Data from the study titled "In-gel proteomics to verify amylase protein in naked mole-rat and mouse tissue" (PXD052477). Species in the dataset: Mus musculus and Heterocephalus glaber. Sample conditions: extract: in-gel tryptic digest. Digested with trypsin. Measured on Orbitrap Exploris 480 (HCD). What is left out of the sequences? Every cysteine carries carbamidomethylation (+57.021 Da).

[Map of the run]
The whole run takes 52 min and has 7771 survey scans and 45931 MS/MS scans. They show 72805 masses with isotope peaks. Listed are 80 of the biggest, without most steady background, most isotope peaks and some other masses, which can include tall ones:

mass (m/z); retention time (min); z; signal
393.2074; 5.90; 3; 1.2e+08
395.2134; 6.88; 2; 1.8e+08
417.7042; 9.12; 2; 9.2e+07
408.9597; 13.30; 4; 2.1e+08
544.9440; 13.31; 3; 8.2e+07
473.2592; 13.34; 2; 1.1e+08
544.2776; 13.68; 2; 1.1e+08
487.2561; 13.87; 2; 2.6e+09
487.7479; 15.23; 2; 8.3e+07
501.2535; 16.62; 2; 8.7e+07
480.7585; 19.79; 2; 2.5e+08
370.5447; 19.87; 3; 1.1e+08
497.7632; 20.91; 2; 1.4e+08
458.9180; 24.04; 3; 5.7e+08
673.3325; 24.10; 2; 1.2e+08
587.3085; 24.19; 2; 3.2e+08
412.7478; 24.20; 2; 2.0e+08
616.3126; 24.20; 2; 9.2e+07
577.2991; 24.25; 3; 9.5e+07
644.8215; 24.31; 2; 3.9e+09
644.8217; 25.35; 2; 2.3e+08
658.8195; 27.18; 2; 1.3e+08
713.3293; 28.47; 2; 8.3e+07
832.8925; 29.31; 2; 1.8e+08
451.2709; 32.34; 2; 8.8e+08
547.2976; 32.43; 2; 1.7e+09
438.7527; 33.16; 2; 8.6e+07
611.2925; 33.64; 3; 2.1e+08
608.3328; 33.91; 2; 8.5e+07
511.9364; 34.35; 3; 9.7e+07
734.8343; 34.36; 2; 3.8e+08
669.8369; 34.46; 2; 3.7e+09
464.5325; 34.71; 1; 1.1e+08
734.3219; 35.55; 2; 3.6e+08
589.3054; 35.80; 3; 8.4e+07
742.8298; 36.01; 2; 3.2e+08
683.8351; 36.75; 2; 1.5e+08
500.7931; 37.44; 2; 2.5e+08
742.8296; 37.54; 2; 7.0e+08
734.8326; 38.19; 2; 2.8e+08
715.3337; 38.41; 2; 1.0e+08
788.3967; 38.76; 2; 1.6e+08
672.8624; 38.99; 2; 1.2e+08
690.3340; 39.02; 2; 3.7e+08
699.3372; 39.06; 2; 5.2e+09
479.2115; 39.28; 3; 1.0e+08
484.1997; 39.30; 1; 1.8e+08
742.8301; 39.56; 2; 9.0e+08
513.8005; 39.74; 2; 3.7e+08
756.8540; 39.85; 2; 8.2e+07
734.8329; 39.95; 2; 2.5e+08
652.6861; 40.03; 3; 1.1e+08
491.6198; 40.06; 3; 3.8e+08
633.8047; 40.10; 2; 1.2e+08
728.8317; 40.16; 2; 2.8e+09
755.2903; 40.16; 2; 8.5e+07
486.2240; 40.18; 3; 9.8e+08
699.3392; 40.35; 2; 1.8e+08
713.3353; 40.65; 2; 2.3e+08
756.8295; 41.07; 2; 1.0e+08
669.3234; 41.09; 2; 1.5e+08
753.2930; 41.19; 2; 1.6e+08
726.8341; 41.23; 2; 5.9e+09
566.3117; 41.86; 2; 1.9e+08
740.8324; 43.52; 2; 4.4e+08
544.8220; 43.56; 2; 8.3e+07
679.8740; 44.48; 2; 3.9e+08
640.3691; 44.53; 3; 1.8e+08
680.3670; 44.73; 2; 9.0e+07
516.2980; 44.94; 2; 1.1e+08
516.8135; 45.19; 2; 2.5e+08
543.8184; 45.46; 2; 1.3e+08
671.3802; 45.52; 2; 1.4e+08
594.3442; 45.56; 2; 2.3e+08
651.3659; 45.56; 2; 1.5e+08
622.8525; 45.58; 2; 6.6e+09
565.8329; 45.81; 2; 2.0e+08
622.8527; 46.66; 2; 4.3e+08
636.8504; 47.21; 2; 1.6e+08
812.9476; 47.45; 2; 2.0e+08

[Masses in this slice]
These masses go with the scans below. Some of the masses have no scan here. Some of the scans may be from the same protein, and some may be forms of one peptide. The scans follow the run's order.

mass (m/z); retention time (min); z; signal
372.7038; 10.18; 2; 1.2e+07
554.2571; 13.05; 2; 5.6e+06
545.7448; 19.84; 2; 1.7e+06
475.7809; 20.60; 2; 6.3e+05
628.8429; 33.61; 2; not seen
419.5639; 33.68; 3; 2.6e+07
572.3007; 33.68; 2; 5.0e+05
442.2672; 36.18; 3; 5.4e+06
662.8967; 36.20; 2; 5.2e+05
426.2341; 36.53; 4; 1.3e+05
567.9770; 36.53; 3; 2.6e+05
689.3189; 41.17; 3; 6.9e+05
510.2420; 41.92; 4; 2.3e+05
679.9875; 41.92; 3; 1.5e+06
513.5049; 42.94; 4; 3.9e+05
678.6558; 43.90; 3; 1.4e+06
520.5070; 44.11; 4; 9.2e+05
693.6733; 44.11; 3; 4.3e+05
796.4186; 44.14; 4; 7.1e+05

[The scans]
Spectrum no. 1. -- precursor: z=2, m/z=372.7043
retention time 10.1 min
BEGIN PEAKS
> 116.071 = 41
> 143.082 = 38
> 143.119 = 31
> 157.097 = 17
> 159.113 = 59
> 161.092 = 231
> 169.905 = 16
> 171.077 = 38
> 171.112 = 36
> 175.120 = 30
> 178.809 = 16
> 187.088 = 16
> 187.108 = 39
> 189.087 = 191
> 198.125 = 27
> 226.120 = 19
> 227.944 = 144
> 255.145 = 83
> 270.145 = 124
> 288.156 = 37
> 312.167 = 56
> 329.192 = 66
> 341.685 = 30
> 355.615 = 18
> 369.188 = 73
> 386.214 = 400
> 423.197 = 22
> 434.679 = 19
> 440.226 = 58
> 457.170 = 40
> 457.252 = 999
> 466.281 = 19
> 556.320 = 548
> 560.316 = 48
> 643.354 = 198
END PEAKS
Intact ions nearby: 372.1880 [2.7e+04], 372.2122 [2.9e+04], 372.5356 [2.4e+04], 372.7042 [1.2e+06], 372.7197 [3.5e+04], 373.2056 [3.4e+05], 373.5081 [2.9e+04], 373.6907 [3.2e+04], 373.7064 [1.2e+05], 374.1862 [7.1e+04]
Candidate peptides:
  TSVAGGPR | 99%
Source protein: Myosin-binding protein C, cardiac-type (Mybpc3, A0AAX6QX15, Heterocephalus glaber)
Identified fragments: int. VA-CO = 143.119 | int. SV-CO = 159.113 | a2 = 161.092 | b2-H2O = 171.077 | int. VA = 171.112 | y1 = 175.120 | int. SV = 187.108 | b2 = 189.087 | y2-NH3 = 255.145 | b3-H2O = 270.145 | b3 = 288.156 | y3-NH3 = 312.167 | y3 = 329.192 | y4-NH3 = 369.188 | y4 = 386.214 | y5-NH3 = 440.226 | y5 = 457.252 | y6 = 556.320 | y7 = 643.354

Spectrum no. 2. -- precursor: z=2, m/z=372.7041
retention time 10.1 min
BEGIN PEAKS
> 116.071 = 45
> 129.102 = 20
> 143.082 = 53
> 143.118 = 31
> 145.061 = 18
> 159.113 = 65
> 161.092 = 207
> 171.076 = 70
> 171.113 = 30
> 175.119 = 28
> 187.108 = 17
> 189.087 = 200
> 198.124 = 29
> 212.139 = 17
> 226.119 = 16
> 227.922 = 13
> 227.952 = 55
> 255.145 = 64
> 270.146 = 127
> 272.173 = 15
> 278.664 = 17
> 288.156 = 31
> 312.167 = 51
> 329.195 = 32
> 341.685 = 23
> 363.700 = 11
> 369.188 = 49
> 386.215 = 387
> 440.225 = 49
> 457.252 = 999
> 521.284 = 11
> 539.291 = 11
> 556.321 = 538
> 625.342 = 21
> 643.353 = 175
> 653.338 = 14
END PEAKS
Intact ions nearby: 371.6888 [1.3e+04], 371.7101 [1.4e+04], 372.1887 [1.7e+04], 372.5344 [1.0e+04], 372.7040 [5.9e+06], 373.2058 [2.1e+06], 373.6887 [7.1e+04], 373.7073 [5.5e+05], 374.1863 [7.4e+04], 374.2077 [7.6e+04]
The same precursor as scan 1 and at about the same time. The peaks in common include scan 1's b2, b3, y1, y3, y4, y5, y6 and y7.
Candidate peptides:
  TSVAGGPR | 99%
Source protein: Myosin-binding protein C, cardiac-type (Mybpc3, A0AAX6QX15, Heterocephalus glaber)
Identified fragments: int. VA-CO = 143.118 | int. SV-CO = 159.113 | a2 = 161.092 | b2-H2O = 171.076 | int. VA = 171.113 | y1 = 175.119 | int. SV = 187.108 | b2 = 189.087 | y2-NH3 = 255.145 | b3-H2O = 270.146 | y2 = 272.173 | y6^2 = 278.664 | b3 = 288.156 | y3-NH3 = 312.167 | y3 = 329.195 | precursor-H2O^2 = 363.700 | y4-NH3 = 369.188 | y4 = 386.215 | y5-NH3 = 440.225 | y5 = 457.252 | y6-NH3 = 539.291 | y6 = 556.321 | y7-H2O = 625.342 | y7 = 643.353

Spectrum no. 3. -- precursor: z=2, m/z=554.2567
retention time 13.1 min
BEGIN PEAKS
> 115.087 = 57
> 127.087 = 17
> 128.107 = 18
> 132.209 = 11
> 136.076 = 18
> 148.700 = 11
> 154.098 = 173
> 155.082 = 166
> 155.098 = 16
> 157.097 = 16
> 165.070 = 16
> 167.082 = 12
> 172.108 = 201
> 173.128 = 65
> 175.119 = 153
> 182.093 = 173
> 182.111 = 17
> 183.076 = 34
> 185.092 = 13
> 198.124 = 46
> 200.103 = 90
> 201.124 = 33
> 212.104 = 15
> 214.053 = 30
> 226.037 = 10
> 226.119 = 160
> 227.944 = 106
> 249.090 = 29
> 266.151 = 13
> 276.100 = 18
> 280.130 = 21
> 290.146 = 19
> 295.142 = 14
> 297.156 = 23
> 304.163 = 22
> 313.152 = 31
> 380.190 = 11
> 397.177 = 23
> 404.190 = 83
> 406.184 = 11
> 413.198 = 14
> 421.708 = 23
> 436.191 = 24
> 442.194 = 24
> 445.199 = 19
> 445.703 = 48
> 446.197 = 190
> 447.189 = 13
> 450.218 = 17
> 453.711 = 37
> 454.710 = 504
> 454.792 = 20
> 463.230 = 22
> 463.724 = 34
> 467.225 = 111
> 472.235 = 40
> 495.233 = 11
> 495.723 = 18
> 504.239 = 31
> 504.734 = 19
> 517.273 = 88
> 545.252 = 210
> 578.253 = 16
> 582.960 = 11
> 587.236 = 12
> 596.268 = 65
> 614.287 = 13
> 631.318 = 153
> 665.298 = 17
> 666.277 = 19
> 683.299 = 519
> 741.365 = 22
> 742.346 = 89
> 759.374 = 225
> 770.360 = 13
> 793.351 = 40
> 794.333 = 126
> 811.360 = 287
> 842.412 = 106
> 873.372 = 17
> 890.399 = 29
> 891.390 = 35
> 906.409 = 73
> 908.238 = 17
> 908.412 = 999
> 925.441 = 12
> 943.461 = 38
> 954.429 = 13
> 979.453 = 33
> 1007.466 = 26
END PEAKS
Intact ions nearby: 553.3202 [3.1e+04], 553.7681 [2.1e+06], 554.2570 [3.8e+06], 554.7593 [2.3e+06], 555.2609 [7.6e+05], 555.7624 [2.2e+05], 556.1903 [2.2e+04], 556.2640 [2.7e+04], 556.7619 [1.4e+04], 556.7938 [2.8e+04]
Candidate peptides:
  QAPQSEYER | 99%
Source protein: Myosin-binding protein C, cardiac-type (Mybpc3, A0AAX6QX15, Heterocephalus glaber)
Identified fragments: immonium Y = 136.076 | a2 = 172.108 | y1 = 175.119 | b2-H2O = 182.093 | b2-NH3 = 183.076 | int. PQ-CO = 198.124 | b2 = 200.103 | int. PQ = 226.119 | b3-NH3 = 280.130 | int. PQS-H2O = 295.142 | b3 = 297.156 | y2 = 304.163 | int. PQS = 313.152 | y6-H2O^2 = 397.177 | y6^2 = 406.184 | int. PQSE = 442.194 | y7-H2O^2 = 445.703 | y7-NH3^2 = 446.197 | y7^2 = 454.710 | y3 = 467.225 | precursor-H2O^2 = 545.252 | y4-H2O = 578.253 | y4 = 596.268 | y5-NH3 = 666.277 | y5 = 683.299 | y6-H2O = 793.351 | y6-NH3 = 794.333 | y6 = 811.360 | y7-H2O = 890.399 | y7-NH3 = 891.390 | y7 = 908.412 | y8 = 979.453

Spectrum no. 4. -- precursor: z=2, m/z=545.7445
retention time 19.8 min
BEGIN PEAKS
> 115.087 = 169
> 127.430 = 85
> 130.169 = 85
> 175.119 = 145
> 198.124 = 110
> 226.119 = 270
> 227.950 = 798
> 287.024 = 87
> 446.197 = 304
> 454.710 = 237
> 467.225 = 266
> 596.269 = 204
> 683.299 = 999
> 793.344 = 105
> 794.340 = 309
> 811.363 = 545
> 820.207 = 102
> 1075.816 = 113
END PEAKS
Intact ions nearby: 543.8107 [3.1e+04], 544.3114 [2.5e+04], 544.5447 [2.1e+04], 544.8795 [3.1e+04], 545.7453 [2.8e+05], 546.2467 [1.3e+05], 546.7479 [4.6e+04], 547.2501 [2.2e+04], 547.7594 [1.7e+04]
Relative to scan 3, the neutral mass is about 17.02 Da lighter. Shared peaks include that scan's y1, y3, y4, y5, y6 and y7^2.
Candidate peptides:
  (-17.03)-QAPQSEYER | 99%
Source protein: Myosin-binding protein C, cardiac-type (Mybpc3, A0AAX6QX15, Heterocephalus glaber)
Identified fragments: y1 = 175.119 | int. PQ-CO = 198.124 | int. PQ = 226.119 | y7-NH3^2 = 446.197 | y7^2 = 454.710 | y3 = 467.225 | y4 = 596.269 | y5 = 683.299 | y6-H2O = 793.344 | y6-NH3 = 794.340 | y6 = 811.363

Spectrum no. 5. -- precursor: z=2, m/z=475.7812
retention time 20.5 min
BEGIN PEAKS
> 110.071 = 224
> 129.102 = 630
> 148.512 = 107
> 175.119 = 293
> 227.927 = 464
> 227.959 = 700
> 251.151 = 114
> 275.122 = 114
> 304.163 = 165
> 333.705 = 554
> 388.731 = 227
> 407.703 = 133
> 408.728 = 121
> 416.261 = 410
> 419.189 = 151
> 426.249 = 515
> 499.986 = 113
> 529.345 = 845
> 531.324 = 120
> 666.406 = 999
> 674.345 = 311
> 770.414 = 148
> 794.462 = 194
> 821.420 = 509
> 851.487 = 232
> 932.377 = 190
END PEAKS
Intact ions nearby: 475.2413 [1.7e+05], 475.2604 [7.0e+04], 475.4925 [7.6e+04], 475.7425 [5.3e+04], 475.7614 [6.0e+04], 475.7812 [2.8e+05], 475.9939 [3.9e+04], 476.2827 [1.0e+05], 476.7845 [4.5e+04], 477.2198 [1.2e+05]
Candidate peptides:
  VGQHLQLR | 95%
Source protein: Myosin-binding protein C, cardiac-type (Mybpc3, A0AAX6QX15, Heterocephalus glaber)
Identified fragments: immonium H = 110.071 | a2 = 129.102 | y1 = 175.119 | int. HL = 251.151 | y5^2 = 333.705 | b7^2 = 388.731 | y3 = 416.261 | y7^2 = 426.249 | y4 = 529.345 | y5 = 666.406 | y6 = 794.462 | y7 = 851.487

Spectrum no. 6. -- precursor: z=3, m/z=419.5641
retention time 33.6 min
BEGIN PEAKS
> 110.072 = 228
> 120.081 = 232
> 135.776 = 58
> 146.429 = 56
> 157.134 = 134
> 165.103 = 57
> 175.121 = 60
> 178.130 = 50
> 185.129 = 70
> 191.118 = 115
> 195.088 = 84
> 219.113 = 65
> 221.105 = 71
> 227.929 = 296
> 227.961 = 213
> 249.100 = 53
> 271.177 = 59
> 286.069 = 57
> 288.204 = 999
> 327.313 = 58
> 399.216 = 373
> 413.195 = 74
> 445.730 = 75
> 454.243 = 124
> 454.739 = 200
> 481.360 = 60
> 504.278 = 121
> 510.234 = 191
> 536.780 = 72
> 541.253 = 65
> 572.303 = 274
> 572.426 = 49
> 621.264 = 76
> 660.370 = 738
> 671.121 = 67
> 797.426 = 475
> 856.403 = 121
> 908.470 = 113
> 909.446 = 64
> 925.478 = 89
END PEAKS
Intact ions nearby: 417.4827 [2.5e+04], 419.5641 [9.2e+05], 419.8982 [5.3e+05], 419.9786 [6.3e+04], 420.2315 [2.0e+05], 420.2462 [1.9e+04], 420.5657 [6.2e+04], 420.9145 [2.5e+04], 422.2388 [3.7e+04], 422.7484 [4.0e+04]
Candidate peptides:
  IAFQHGVTDLR | 99%
Source protein: Myosin-binding protein C, cardiac-type (Mybpc3, A0AAX6QX15, Heterocephalus glaber)
Identified fragments: immonium H = 110.072 | immonium F = 120.081 | a2 = 157.134 | y1 = 175.121 | b2 = 185.129 | int. AF-CO = 191.118 | int. HG = 195.088 | int. AF = 219.113 | y2-NH3 = 271.177 | y2 = 288.204 | y7^2 = 399.216 | int. FQH = 413.195 | y8-H2O^2 = 454.243 | y8-NH3^2 = 454.739 | y4 = 504.278 | y9^2 = 536.780 | y10^2 = 572.303 | y6 = 660.370 | y7 = 797.426 | y8-NH3 = 908.470 | y8 = 925.478

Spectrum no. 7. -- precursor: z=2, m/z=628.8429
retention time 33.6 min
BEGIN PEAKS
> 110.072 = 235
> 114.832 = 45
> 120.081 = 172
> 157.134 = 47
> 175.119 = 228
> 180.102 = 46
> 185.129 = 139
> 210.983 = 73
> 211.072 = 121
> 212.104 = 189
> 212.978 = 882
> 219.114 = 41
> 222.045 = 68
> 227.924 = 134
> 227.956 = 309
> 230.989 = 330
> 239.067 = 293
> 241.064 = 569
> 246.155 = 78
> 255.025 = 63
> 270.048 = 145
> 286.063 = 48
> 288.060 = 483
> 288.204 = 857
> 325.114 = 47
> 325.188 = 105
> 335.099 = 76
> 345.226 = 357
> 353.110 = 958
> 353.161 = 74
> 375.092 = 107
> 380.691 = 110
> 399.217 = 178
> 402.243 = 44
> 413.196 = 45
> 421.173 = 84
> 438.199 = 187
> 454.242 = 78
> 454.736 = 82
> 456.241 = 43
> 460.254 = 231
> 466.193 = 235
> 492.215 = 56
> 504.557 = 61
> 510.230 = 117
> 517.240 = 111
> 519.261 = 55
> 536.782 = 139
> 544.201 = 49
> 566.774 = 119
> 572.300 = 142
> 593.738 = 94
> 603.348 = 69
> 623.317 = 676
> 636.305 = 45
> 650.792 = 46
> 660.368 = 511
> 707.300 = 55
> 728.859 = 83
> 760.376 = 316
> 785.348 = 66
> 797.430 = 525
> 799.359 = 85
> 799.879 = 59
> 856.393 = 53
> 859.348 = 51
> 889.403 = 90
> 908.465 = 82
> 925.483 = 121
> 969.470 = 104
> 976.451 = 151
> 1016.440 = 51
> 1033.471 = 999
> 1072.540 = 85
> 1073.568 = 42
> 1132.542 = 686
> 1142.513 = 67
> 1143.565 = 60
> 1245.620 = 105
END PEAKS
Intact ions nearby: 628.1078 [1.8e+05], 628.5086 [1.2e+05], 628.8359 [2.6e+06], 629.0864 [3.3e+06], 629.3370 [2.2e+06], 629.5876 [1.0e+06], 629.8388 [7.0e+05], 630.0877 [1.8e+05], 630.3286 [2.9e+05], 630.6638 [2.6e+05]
Same neutral mass as scan 6, in a different charge state and at about the same time. Recurring here: that scan's y1, y2, y6, y7, y7^2, y8, y9^2 and y10^2.
Candidate peptides:
  IAFQHGVTDLR | 99%
Source protein: Myosin-binding protein C, cardiac-type (Mybpc3, A0AAX6QX15, Heterocephalus glaber)
Identified fragments: immonium H = 110.072 | immonium F = 120.081 | a2 = 157.134 | y1 = 175.119 | b2 = 185.129 | y2 = 288.204 | y7^2 = 399.217 | int. FQH = 413.196 | y8-H2O^2 = 454.242 | y8-NH3^2 = 454.736 | b4 = 460.254 | y9^2 = 536.782 | y10^2 = 572.300 | y5 = 603.348 | y6 = 660.368 | y7 = 797.430 | y8-NH3 = 908.465 | y8 = 925.483 | b9 = 969.470

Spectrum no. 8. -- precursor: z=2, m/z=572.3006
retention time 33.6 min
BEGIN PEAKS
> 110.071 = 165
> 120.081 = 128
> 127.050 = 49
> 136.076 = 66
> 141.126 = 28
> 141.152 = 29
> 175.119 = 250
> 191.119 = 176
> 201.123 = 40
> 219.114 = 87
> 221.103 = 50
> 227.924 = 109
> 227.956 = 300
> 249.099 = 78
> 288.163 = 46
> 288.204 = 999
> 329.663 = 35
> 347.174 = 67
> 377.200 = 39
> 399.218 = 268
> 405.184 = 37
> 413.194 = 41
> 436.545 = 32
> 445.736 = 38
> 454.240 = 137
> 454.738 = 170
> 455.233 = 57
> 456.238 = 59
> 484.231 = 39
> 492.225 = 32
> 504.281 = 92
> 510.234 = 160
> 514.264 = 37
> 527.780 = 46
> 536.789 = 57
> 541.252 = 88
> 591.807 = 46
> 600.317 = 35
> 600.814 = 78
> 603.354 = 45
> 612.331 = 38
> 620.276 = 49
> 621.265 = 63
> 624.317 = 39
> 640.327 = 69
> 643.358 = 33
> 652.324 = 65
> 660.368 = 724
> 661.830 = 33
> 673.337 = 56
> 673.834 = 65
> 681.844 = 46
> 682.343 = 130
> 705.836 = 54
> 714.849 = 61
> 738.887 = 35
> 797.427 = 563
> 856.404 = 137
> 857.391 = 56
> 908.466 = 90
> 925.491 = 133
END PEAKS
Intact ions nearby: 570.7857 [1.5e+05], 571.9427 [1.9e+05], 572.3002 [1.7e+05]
Compared with scan 6, this peptide measures about 113.08 Da lighter. The two peak together, so the shorter may have broken off the longer in the ion source. The peaks in common include that scan's y1, y2, y4, y6, y7, y7^2, y8 and y9^2.
Candidate peptides:
  AFQHGVTDLR | 99%
Source protein: Myosin-binding protein C, cardiac-type (Mybpc3, A0AAX6QX15, Heterocephalus glaber)
Identified fragments: immonium H = 110.071 | immonium F = 120.081 | y1 = 175.119 | a2 = 191.119 | int. VT = 201.123 | b2 = 219.114 | y2 = 288.204 | b3 = 347.174 | y7^2 = 399.218 | int. FQH = 413.194 | y8-H2O^2 = 454.240 | y8-NH3^2 = 454.738 | a4 = 456.238 | b4 = 484.231 | y4 = 504.281 | y9-H2O^2 = 527.780 | y9^2 = 536.789 | b5 = 541.252 | y5 = 603.354 | a6 = 612.331 | b6 = 640.327 | y6 = 660.368 | y7 = 797.427 | b8 = 856.404 | y8-NH3 = 908.466 | y8 = 925.491

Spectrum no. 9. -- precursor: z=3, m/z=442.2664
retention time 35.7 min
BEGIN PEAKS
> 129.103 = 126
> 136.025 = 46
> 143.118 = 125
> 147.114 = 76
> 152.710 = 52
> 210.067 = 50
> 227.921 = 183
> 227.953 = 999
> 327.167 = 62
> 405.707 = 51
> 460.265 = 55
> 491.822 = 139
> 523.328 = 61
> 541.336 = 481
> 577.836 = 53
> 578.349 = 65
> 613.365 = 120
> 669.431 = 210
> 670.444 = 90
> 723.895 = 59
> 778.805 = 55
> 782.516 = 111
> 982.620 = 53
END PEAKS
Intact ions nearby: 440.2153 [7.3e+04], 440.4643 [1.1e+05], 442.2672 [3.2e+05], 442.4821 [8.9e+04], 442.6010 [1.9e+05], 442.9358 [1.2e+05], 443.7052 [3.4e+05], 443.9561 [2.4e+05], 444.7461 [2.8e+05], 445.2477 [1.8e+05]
Candidate peptides:
  VAGDSLLKPPTVK | 99%
Source protein: Myosin-binding protein C, cardiac-type (Mybpc3, A0AAX6QX15, Heterocephalus glaber)
Identified fragments: y1-H2O = 129.103 | a2 = 143.118 | y1 = 147.114 | y9^2 = 491.822 | y5-H2O = 523.328 | y5 = 541.336 | y11^2 = 577.836 | y12^2 = 613.365 | y6 = 669.431 | y7 = 782.516 | y9 = 982.620

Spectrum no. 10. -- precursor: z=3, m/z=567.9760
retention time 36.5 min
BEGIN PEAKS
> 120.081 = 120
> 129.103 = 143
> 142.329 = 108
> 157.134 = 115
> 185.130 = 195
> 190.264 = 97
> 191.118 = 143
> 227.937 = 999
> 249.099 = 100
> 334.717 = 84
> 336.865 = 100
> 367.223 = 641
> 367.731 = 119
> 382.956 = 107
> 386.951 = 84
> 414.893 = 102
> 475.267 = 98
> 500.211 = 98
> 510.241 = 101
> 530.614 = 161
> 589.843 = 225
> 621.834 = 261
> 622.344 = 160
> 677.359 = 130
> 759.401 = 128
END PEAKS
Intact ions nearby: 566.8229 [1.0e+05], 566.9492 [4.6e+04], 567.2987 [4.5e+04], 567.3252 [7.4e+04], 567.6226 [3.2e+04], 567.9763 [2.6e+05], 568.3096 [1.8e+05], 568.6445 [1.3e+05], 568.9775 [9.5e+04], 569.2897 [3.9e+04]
Compared with scan 7, the neutral mass is about 445.23 Da heavier. The peaks in common include scan 7's b2. Moved by the same mass, divided by the ion's charge: scan 7's y7^2 to 621.834 (y11^2 here), y9^2 to 759.401 (y13^2 here).
Candidate peptides:
  IAFQHGVTDLRGM(+15.99)LK | 90%
Source protein: Myosin-binding protein C, cardiac-type (Mybpc3, A0AAX6QX15, Heterocephalus glaber)
Identified fragments: immonium F = 120.081 | y1-H2O = 129.103 | a2 = 157.134 | b2 = 185.130 | y6^2 = 367.223 | y8^2 = 475.267 | y11^2 = 621.834 | y12-NH3^2 = 677.359 | y13^2 = 759.401

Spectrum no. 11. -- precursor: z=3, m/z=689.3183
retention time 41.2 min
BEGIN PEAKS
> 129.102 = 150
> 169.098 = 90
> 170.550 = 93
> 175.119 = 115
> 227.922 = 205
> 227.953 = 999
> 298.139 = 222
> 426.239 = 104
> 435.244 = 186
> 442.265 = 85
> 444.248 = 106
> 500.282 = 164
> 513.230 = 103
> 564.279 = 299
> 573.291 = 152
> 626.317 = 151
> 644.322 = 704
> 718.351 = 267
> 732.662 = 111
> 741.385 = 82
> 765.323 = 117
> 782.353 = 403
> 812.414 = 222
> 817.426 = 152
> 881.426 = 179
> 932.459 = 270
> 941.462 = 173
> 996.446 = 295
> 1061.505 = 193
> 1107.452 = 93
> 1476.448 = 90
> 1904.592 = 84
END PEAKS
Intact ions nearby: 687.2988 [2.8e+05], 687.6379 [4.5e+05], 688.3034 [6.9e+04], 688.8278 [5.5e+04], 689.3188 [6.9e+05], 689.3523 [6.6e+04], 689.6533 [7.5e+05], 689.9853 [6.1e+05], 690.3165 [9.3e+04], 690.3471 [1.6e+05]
Candidate peptides:
  DSKLEAPAEEDVW(+31.99)EM(+15.99)LR | 90%
Source protein: Myosin-binding protein C, cardiac-type (Mybpc3, A0AAX6QX15, Heterocephalus glaber)
Identified fragments: int. AP = 169.098 | y1 = 175.119 | int. EAP = 298.139 | b4-H2O = 426.239 | y3 = 435.244 | int. KLEA = 442.265 | b4 = 444.248 | y4-CH4SO = 500.282 | y4 = 564.279 | b5 = 573.291 | b6-H2O = 626.317 | b6 = 644.322 | y5-CH4SO = 718.351 | b7 = 741.385 | y5-NH3 = 765.323 | y5 = 782.353 | b8 = 812.414 | y6-CH4SO = 817.426 | y6 = 881.426 | y15^2 = 932.459 | b9 = 941.462 | y7 = 996.446

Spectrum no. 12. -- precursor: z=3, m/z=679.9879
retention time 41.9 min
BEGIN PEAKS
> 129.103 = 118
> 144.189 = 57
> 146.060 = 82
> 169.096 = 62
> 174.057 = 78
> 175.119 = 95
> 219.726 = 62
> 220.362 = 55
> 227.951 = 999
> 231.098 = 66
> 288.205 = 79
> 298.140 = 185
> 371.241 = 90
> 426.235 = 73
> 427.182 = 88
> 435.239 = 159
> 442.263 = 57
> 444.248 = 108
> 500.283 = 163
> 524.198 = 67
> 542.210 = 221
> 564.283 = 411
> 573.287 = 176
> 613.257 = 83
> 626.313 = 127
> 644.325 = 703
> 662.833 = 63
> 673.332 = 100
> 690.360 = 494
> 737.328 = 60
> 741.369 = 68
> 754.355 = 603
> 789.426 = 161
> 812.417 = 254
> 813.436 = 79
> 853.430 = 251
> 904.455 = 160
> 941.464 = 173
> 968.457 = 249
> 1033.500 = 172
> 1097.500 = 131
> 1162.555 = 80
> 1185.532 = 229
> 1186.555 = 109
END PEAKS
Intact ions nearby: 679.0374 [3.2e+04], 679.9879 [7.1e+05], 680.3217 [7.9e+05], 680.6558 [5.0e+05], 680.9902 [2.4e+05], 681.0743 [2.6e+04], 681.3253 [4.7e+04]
Relative to scan 11, this peptide measures about 27.99 Da lighter. The peaks in common include that scan's b5, b6, b7, b8, b9, y1, y3 and y4. Moved by the same mass: scan 11's y5 to 754.355, y6 to 853.430, y7 to 968.457.
Candidate peptides:
  DSKLEAPAEEDVW(+3.99)EM(+15.99)LR | 90%
Source protein: Myosin-binding protein C, cardiac-type (Mybpc3, A0AAX6QX15, Heterocephalus glaber)
Identified fragments: int. AP = 169.096 | y1 = 175.119 | y2 = 288.205 | int. EAP = 298.140 | y3-CH4SO = 371.241 | b4-H2O = 426.235 | int. PAEE = 427.182 | y3 = 435.239 | b4 = 444.248 | y4-CH4SO = 500.283 | int. PAEED = 542.210 | y4 = 564.283 | b5 = 573.287 | b6-H2O = 626.313 | b6 = 644.325 | y5-CH4SO = 690.360 | y5-NH3 = 737.328 | b7 = 741.369 | y5 = 754.355 | y6-CH4SO = 789.426 | b8 = 812.417 | y6 = 853.430 | y7-CH4SO = 904.455 | b9 = 941.464 | y7 = 968.457 | y8-CH4SO = 1033.500 | y8 = 1097.500 | b11 = 1185.532

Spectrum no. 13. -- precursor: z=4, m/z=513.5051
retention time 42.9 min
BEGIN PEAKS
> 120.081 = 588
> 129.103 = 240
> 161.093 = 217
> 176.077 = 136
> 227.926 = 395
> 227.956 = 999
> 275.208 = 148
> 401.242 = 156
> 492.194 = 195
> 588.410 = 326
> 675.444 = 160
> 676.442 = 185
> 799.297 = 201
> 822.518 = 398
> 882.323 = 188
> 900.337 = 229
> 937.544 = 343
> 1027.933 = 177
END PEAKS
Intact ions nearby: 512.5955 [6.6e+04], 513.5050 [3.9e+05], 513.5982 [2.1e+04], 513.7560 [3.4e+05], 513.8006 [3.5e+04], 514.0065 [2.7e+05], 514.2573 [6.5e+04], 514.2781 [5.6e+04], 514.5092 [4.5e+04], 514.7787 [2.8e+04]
Candidate peptides:
  TSDSHEDAGTLDFSSLLKK | 90%
Source protein: Myosin-binding protein C, cardiac-type (Mybpc3, A0AAX6QX15, Heterocephalus glaber)
Identified fragments: immonium F = 120.081 | y1-H2O = 129.103 | a2 = 161.093 | y2 = 275.208 | int. SSLL = 401.242 | b10-H2O^2 = 492.194 | y5 = 588.410 | y6 = 675.444 | y7 = 822.518 | b9-H2O = 882.323 | b9 = 900.337 | y8 = 937.544

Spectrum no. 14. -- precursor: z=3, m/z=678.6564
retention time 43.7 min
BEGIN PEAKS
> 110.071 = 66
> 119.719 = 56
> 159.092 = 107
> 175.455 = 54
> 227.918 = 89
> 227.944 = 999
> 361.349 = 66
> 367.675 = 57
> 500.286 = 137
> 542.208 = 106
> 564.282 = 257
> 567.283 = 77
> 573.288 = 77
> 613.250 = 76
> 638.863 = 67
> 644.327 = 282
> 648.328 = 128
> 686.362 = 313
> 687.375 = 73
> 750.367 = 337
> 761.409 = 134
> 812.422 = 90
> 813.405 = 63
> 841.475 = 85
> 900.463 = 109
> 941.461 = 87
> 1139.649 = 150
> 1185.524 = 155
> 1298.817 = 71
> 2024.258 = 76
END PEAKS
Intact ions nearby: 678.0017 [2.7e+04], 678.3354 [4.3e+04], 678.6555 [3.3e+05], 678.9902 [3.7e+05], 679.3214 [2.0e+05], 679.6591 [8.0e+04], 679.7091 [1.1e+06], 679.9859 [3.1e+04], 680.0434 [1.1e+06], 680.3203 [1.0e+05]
Relative to scan 12, this peptide measures about 3.99 Da lighter. Shared peaks include scan 12's b5, b6, b8, b9, b11 and y4. Moved by the same mass: scan 12's y5 to 750.367.
Candidate peptides:
  DSKLEAPAEEDVWEM(+15.99)LR | 90%
Source protein: Myosin-binding protein C, cardiac-type (Mybpc3, A0AAX6QX15, Heterocephalus glaber)
Identified fragments: immonium W = 159.092 | y4-CH4SO = 500.286 | int. PAEED = 542.208 | y4 = 564.282 | b5 = 573.288 | b6 = 644.327 | y5-CH4SO = 686.362 | y5 = 750.367 | b8 = 812.422 | y7-CH4SO = 900.463 | b9 = 941.461 | b11 = 1185.524

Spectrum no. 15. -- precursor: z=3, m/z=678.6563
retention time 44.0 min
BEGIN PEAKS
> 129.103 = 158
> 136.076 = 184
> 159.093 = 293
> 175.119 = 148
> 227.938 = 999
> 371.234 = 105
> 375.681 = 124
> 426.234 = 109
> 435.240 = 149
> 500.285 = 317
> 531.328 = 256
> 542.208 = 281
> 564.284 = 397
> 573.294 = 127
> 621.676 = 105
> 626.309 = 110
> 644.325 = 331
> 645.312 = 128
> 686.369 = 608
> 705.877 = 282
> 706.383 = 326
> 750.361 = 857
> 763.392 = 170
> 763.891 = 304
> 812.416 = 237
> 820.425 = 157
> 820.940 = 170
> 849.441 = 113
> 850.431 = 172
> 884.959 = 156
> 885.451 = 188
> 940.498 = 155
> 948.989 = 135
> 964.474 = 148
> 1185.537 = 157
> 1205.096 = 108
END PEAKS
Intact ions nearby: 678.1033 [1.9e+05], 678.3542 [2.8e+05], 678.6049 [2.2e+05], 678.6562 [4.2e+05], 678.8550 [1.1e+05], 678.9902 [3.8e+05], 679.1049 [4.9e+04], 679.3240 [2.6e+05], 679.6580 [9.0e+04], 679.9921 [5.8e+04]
The same precursor as scan 14 and at about the same time. The peaks in common include scan 14's b5, b6, b8, b11, y4 and y5.
Candidate peptides:
  DSKLEAPAEEDVWEM(+15.99)LR | 99%
Source protein: Myosin-binding protein C, cardiac-type (Mybpc3, A0AAX6QX15, Heterocephalus glaber)
Identified fragments: immonium W = 159.093 | y1 = 175.119 | y5^2 = 375.681 | b4-H2O = 426.234 | y3 = 435.240 | y4-CH4SO = 500.285 | int. PAEED = 542.208 | y4 = 564.284 | b5 = 573.294 | b6-H2O = 626.309 | b6 = 644.325 | y5-CH4SO = 686.369 | y5 = 750.361 | b8 = 812.416 | y6 = 849.441 | y7 = 964.474 | b11 = 1185.537

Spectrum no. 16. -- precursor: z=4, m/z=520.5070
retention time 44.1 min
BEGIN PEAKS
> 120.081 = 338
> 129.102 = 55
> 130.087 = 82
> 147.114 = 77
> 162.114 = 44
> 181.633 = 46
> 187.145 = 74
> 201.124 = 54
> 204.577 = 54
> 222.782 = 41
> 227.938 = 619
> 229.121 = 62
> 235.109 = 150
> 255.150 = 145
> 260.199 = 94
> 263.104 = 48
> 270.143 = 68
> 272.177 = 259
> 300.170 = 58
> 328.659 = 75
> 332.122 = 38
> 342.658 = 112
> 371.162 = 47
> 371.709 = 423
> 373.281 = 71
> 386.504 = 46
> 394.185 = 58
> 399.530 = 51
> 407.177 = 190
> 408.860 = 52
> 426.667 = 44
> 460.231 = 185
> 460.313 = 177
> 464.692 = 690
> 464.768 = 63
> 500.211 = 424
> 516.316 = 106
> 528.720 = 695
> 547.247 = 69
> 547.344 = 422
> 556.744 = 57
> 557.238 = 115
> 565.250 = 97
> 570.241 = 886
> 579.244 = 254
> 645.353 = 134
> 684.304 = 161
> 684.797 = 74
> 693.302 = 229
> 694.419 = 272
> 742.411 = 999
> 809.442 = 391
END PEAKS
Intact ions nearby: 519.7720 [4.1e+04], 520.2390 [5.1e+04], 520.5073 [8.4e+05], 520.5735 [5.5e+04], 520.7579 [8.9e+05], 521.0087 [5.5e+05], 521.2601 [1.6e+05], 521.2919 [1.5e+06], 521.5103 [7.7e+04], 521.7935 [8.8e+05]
Candidate peptides:
  RTSDSHEDAGTLDFSSLLK | 99%
Source protein: Myosin-binding protein C, cardiac-type (Mybpc3, A0AAX6QX15, Heterocephalus glaber)
Identified fragments: immonium F = 120.081 | y1-H2O = 129.102 | y1-NH3 = 130.087 | y1 = 147.114 | y3^2 = 187.145 | int. SL = 201.124 | int. FS = 235.109 | y2 = 260.199 | int. DF = 263.104 | b6^2 = 342.658 | y3 = 373.281 | b11^3 = 386.504 | b7^2 = 407.177 | y4 = 460.313 | b8^2 = 464.692 | b9^2 = 500.211 | b10^2 = 528.720 | b5 = 547.247 | y5 = 547.344 | b11-H2O^2 = 570.241 | b11^2 = 579.244 | b6 = 684.304 | b13-NH3^2 = 684.797 | b13^2 = 693.302 | y6 = 694.419 | y7 = 809.442

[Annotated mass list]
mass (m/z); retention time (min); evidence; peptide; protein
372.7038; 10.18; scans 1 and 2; TSVAGGPR; Mybpc3
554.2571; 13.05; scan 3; QAPQSEYER; Mybpc3
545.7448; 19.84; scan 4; (-17.03)-QAPQSEYER; Mybpc3
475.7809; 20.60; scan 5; VGQHLQLR; Mybpc3
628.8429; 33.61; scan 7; IAFQHGVTDLR; Mybpc3
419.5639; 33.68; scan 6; IAFQHGVTDLR; Mybpc3
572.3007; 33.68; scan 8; AFQHGVTDLR; Mybpc3
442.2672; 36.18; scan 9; VAGDSLLKPPTVK; Mybpc3
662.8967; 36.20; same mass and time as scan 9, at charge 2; VAGDSLLKPPTVK; Mybpc3
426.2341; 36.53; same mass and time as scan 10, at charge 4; IAFQHGVTDLRGM(+15.99)LK; Mybpc3
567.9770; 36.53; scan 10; IAFQHGVTDLRGM(+15.99)LK; Mybpc3
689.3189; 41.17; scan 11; DSKLEAPAEEDVW(+31.99)EM(+15.99)LR; Mybpc3
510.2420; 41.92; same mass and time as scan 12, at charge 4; DSKLEAPAEEDVW(+3.99)EM(+15.99)LR; Mybpc3
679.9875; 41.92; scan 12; DSKLEAPAEEDVW(+3.99)EM(+15.99)LR; Mybpc3
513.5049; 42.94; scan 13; TSDSHEDAGTLDFSSLLKK; Mybpc3
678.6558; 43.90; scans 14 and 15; DSKLEAPAEEDVWEM(+15.99)LR; Mybpc3
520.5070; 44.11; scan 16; RTSDSHEDAGTLDFSSLLK; Mybpc3
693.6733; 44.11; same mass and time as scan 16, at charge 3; RTSDSHEDAGTLDFSSLLK; Mybpc3
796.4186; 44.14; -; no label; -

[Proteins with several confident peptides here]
- Scans 1, 2, 3, 4, 5, 6, 7, 8, 9, 10, 11, 12, 13, 14, 15 and 16: 10 peptides of Myosin-binding protein C, cardiac-type (Mybpc3, A0AAX6QX15, Heterocephalus glaber). These scans cover residues 177-189, 202-209, 273-300 and 309-349 of its 1275 residues.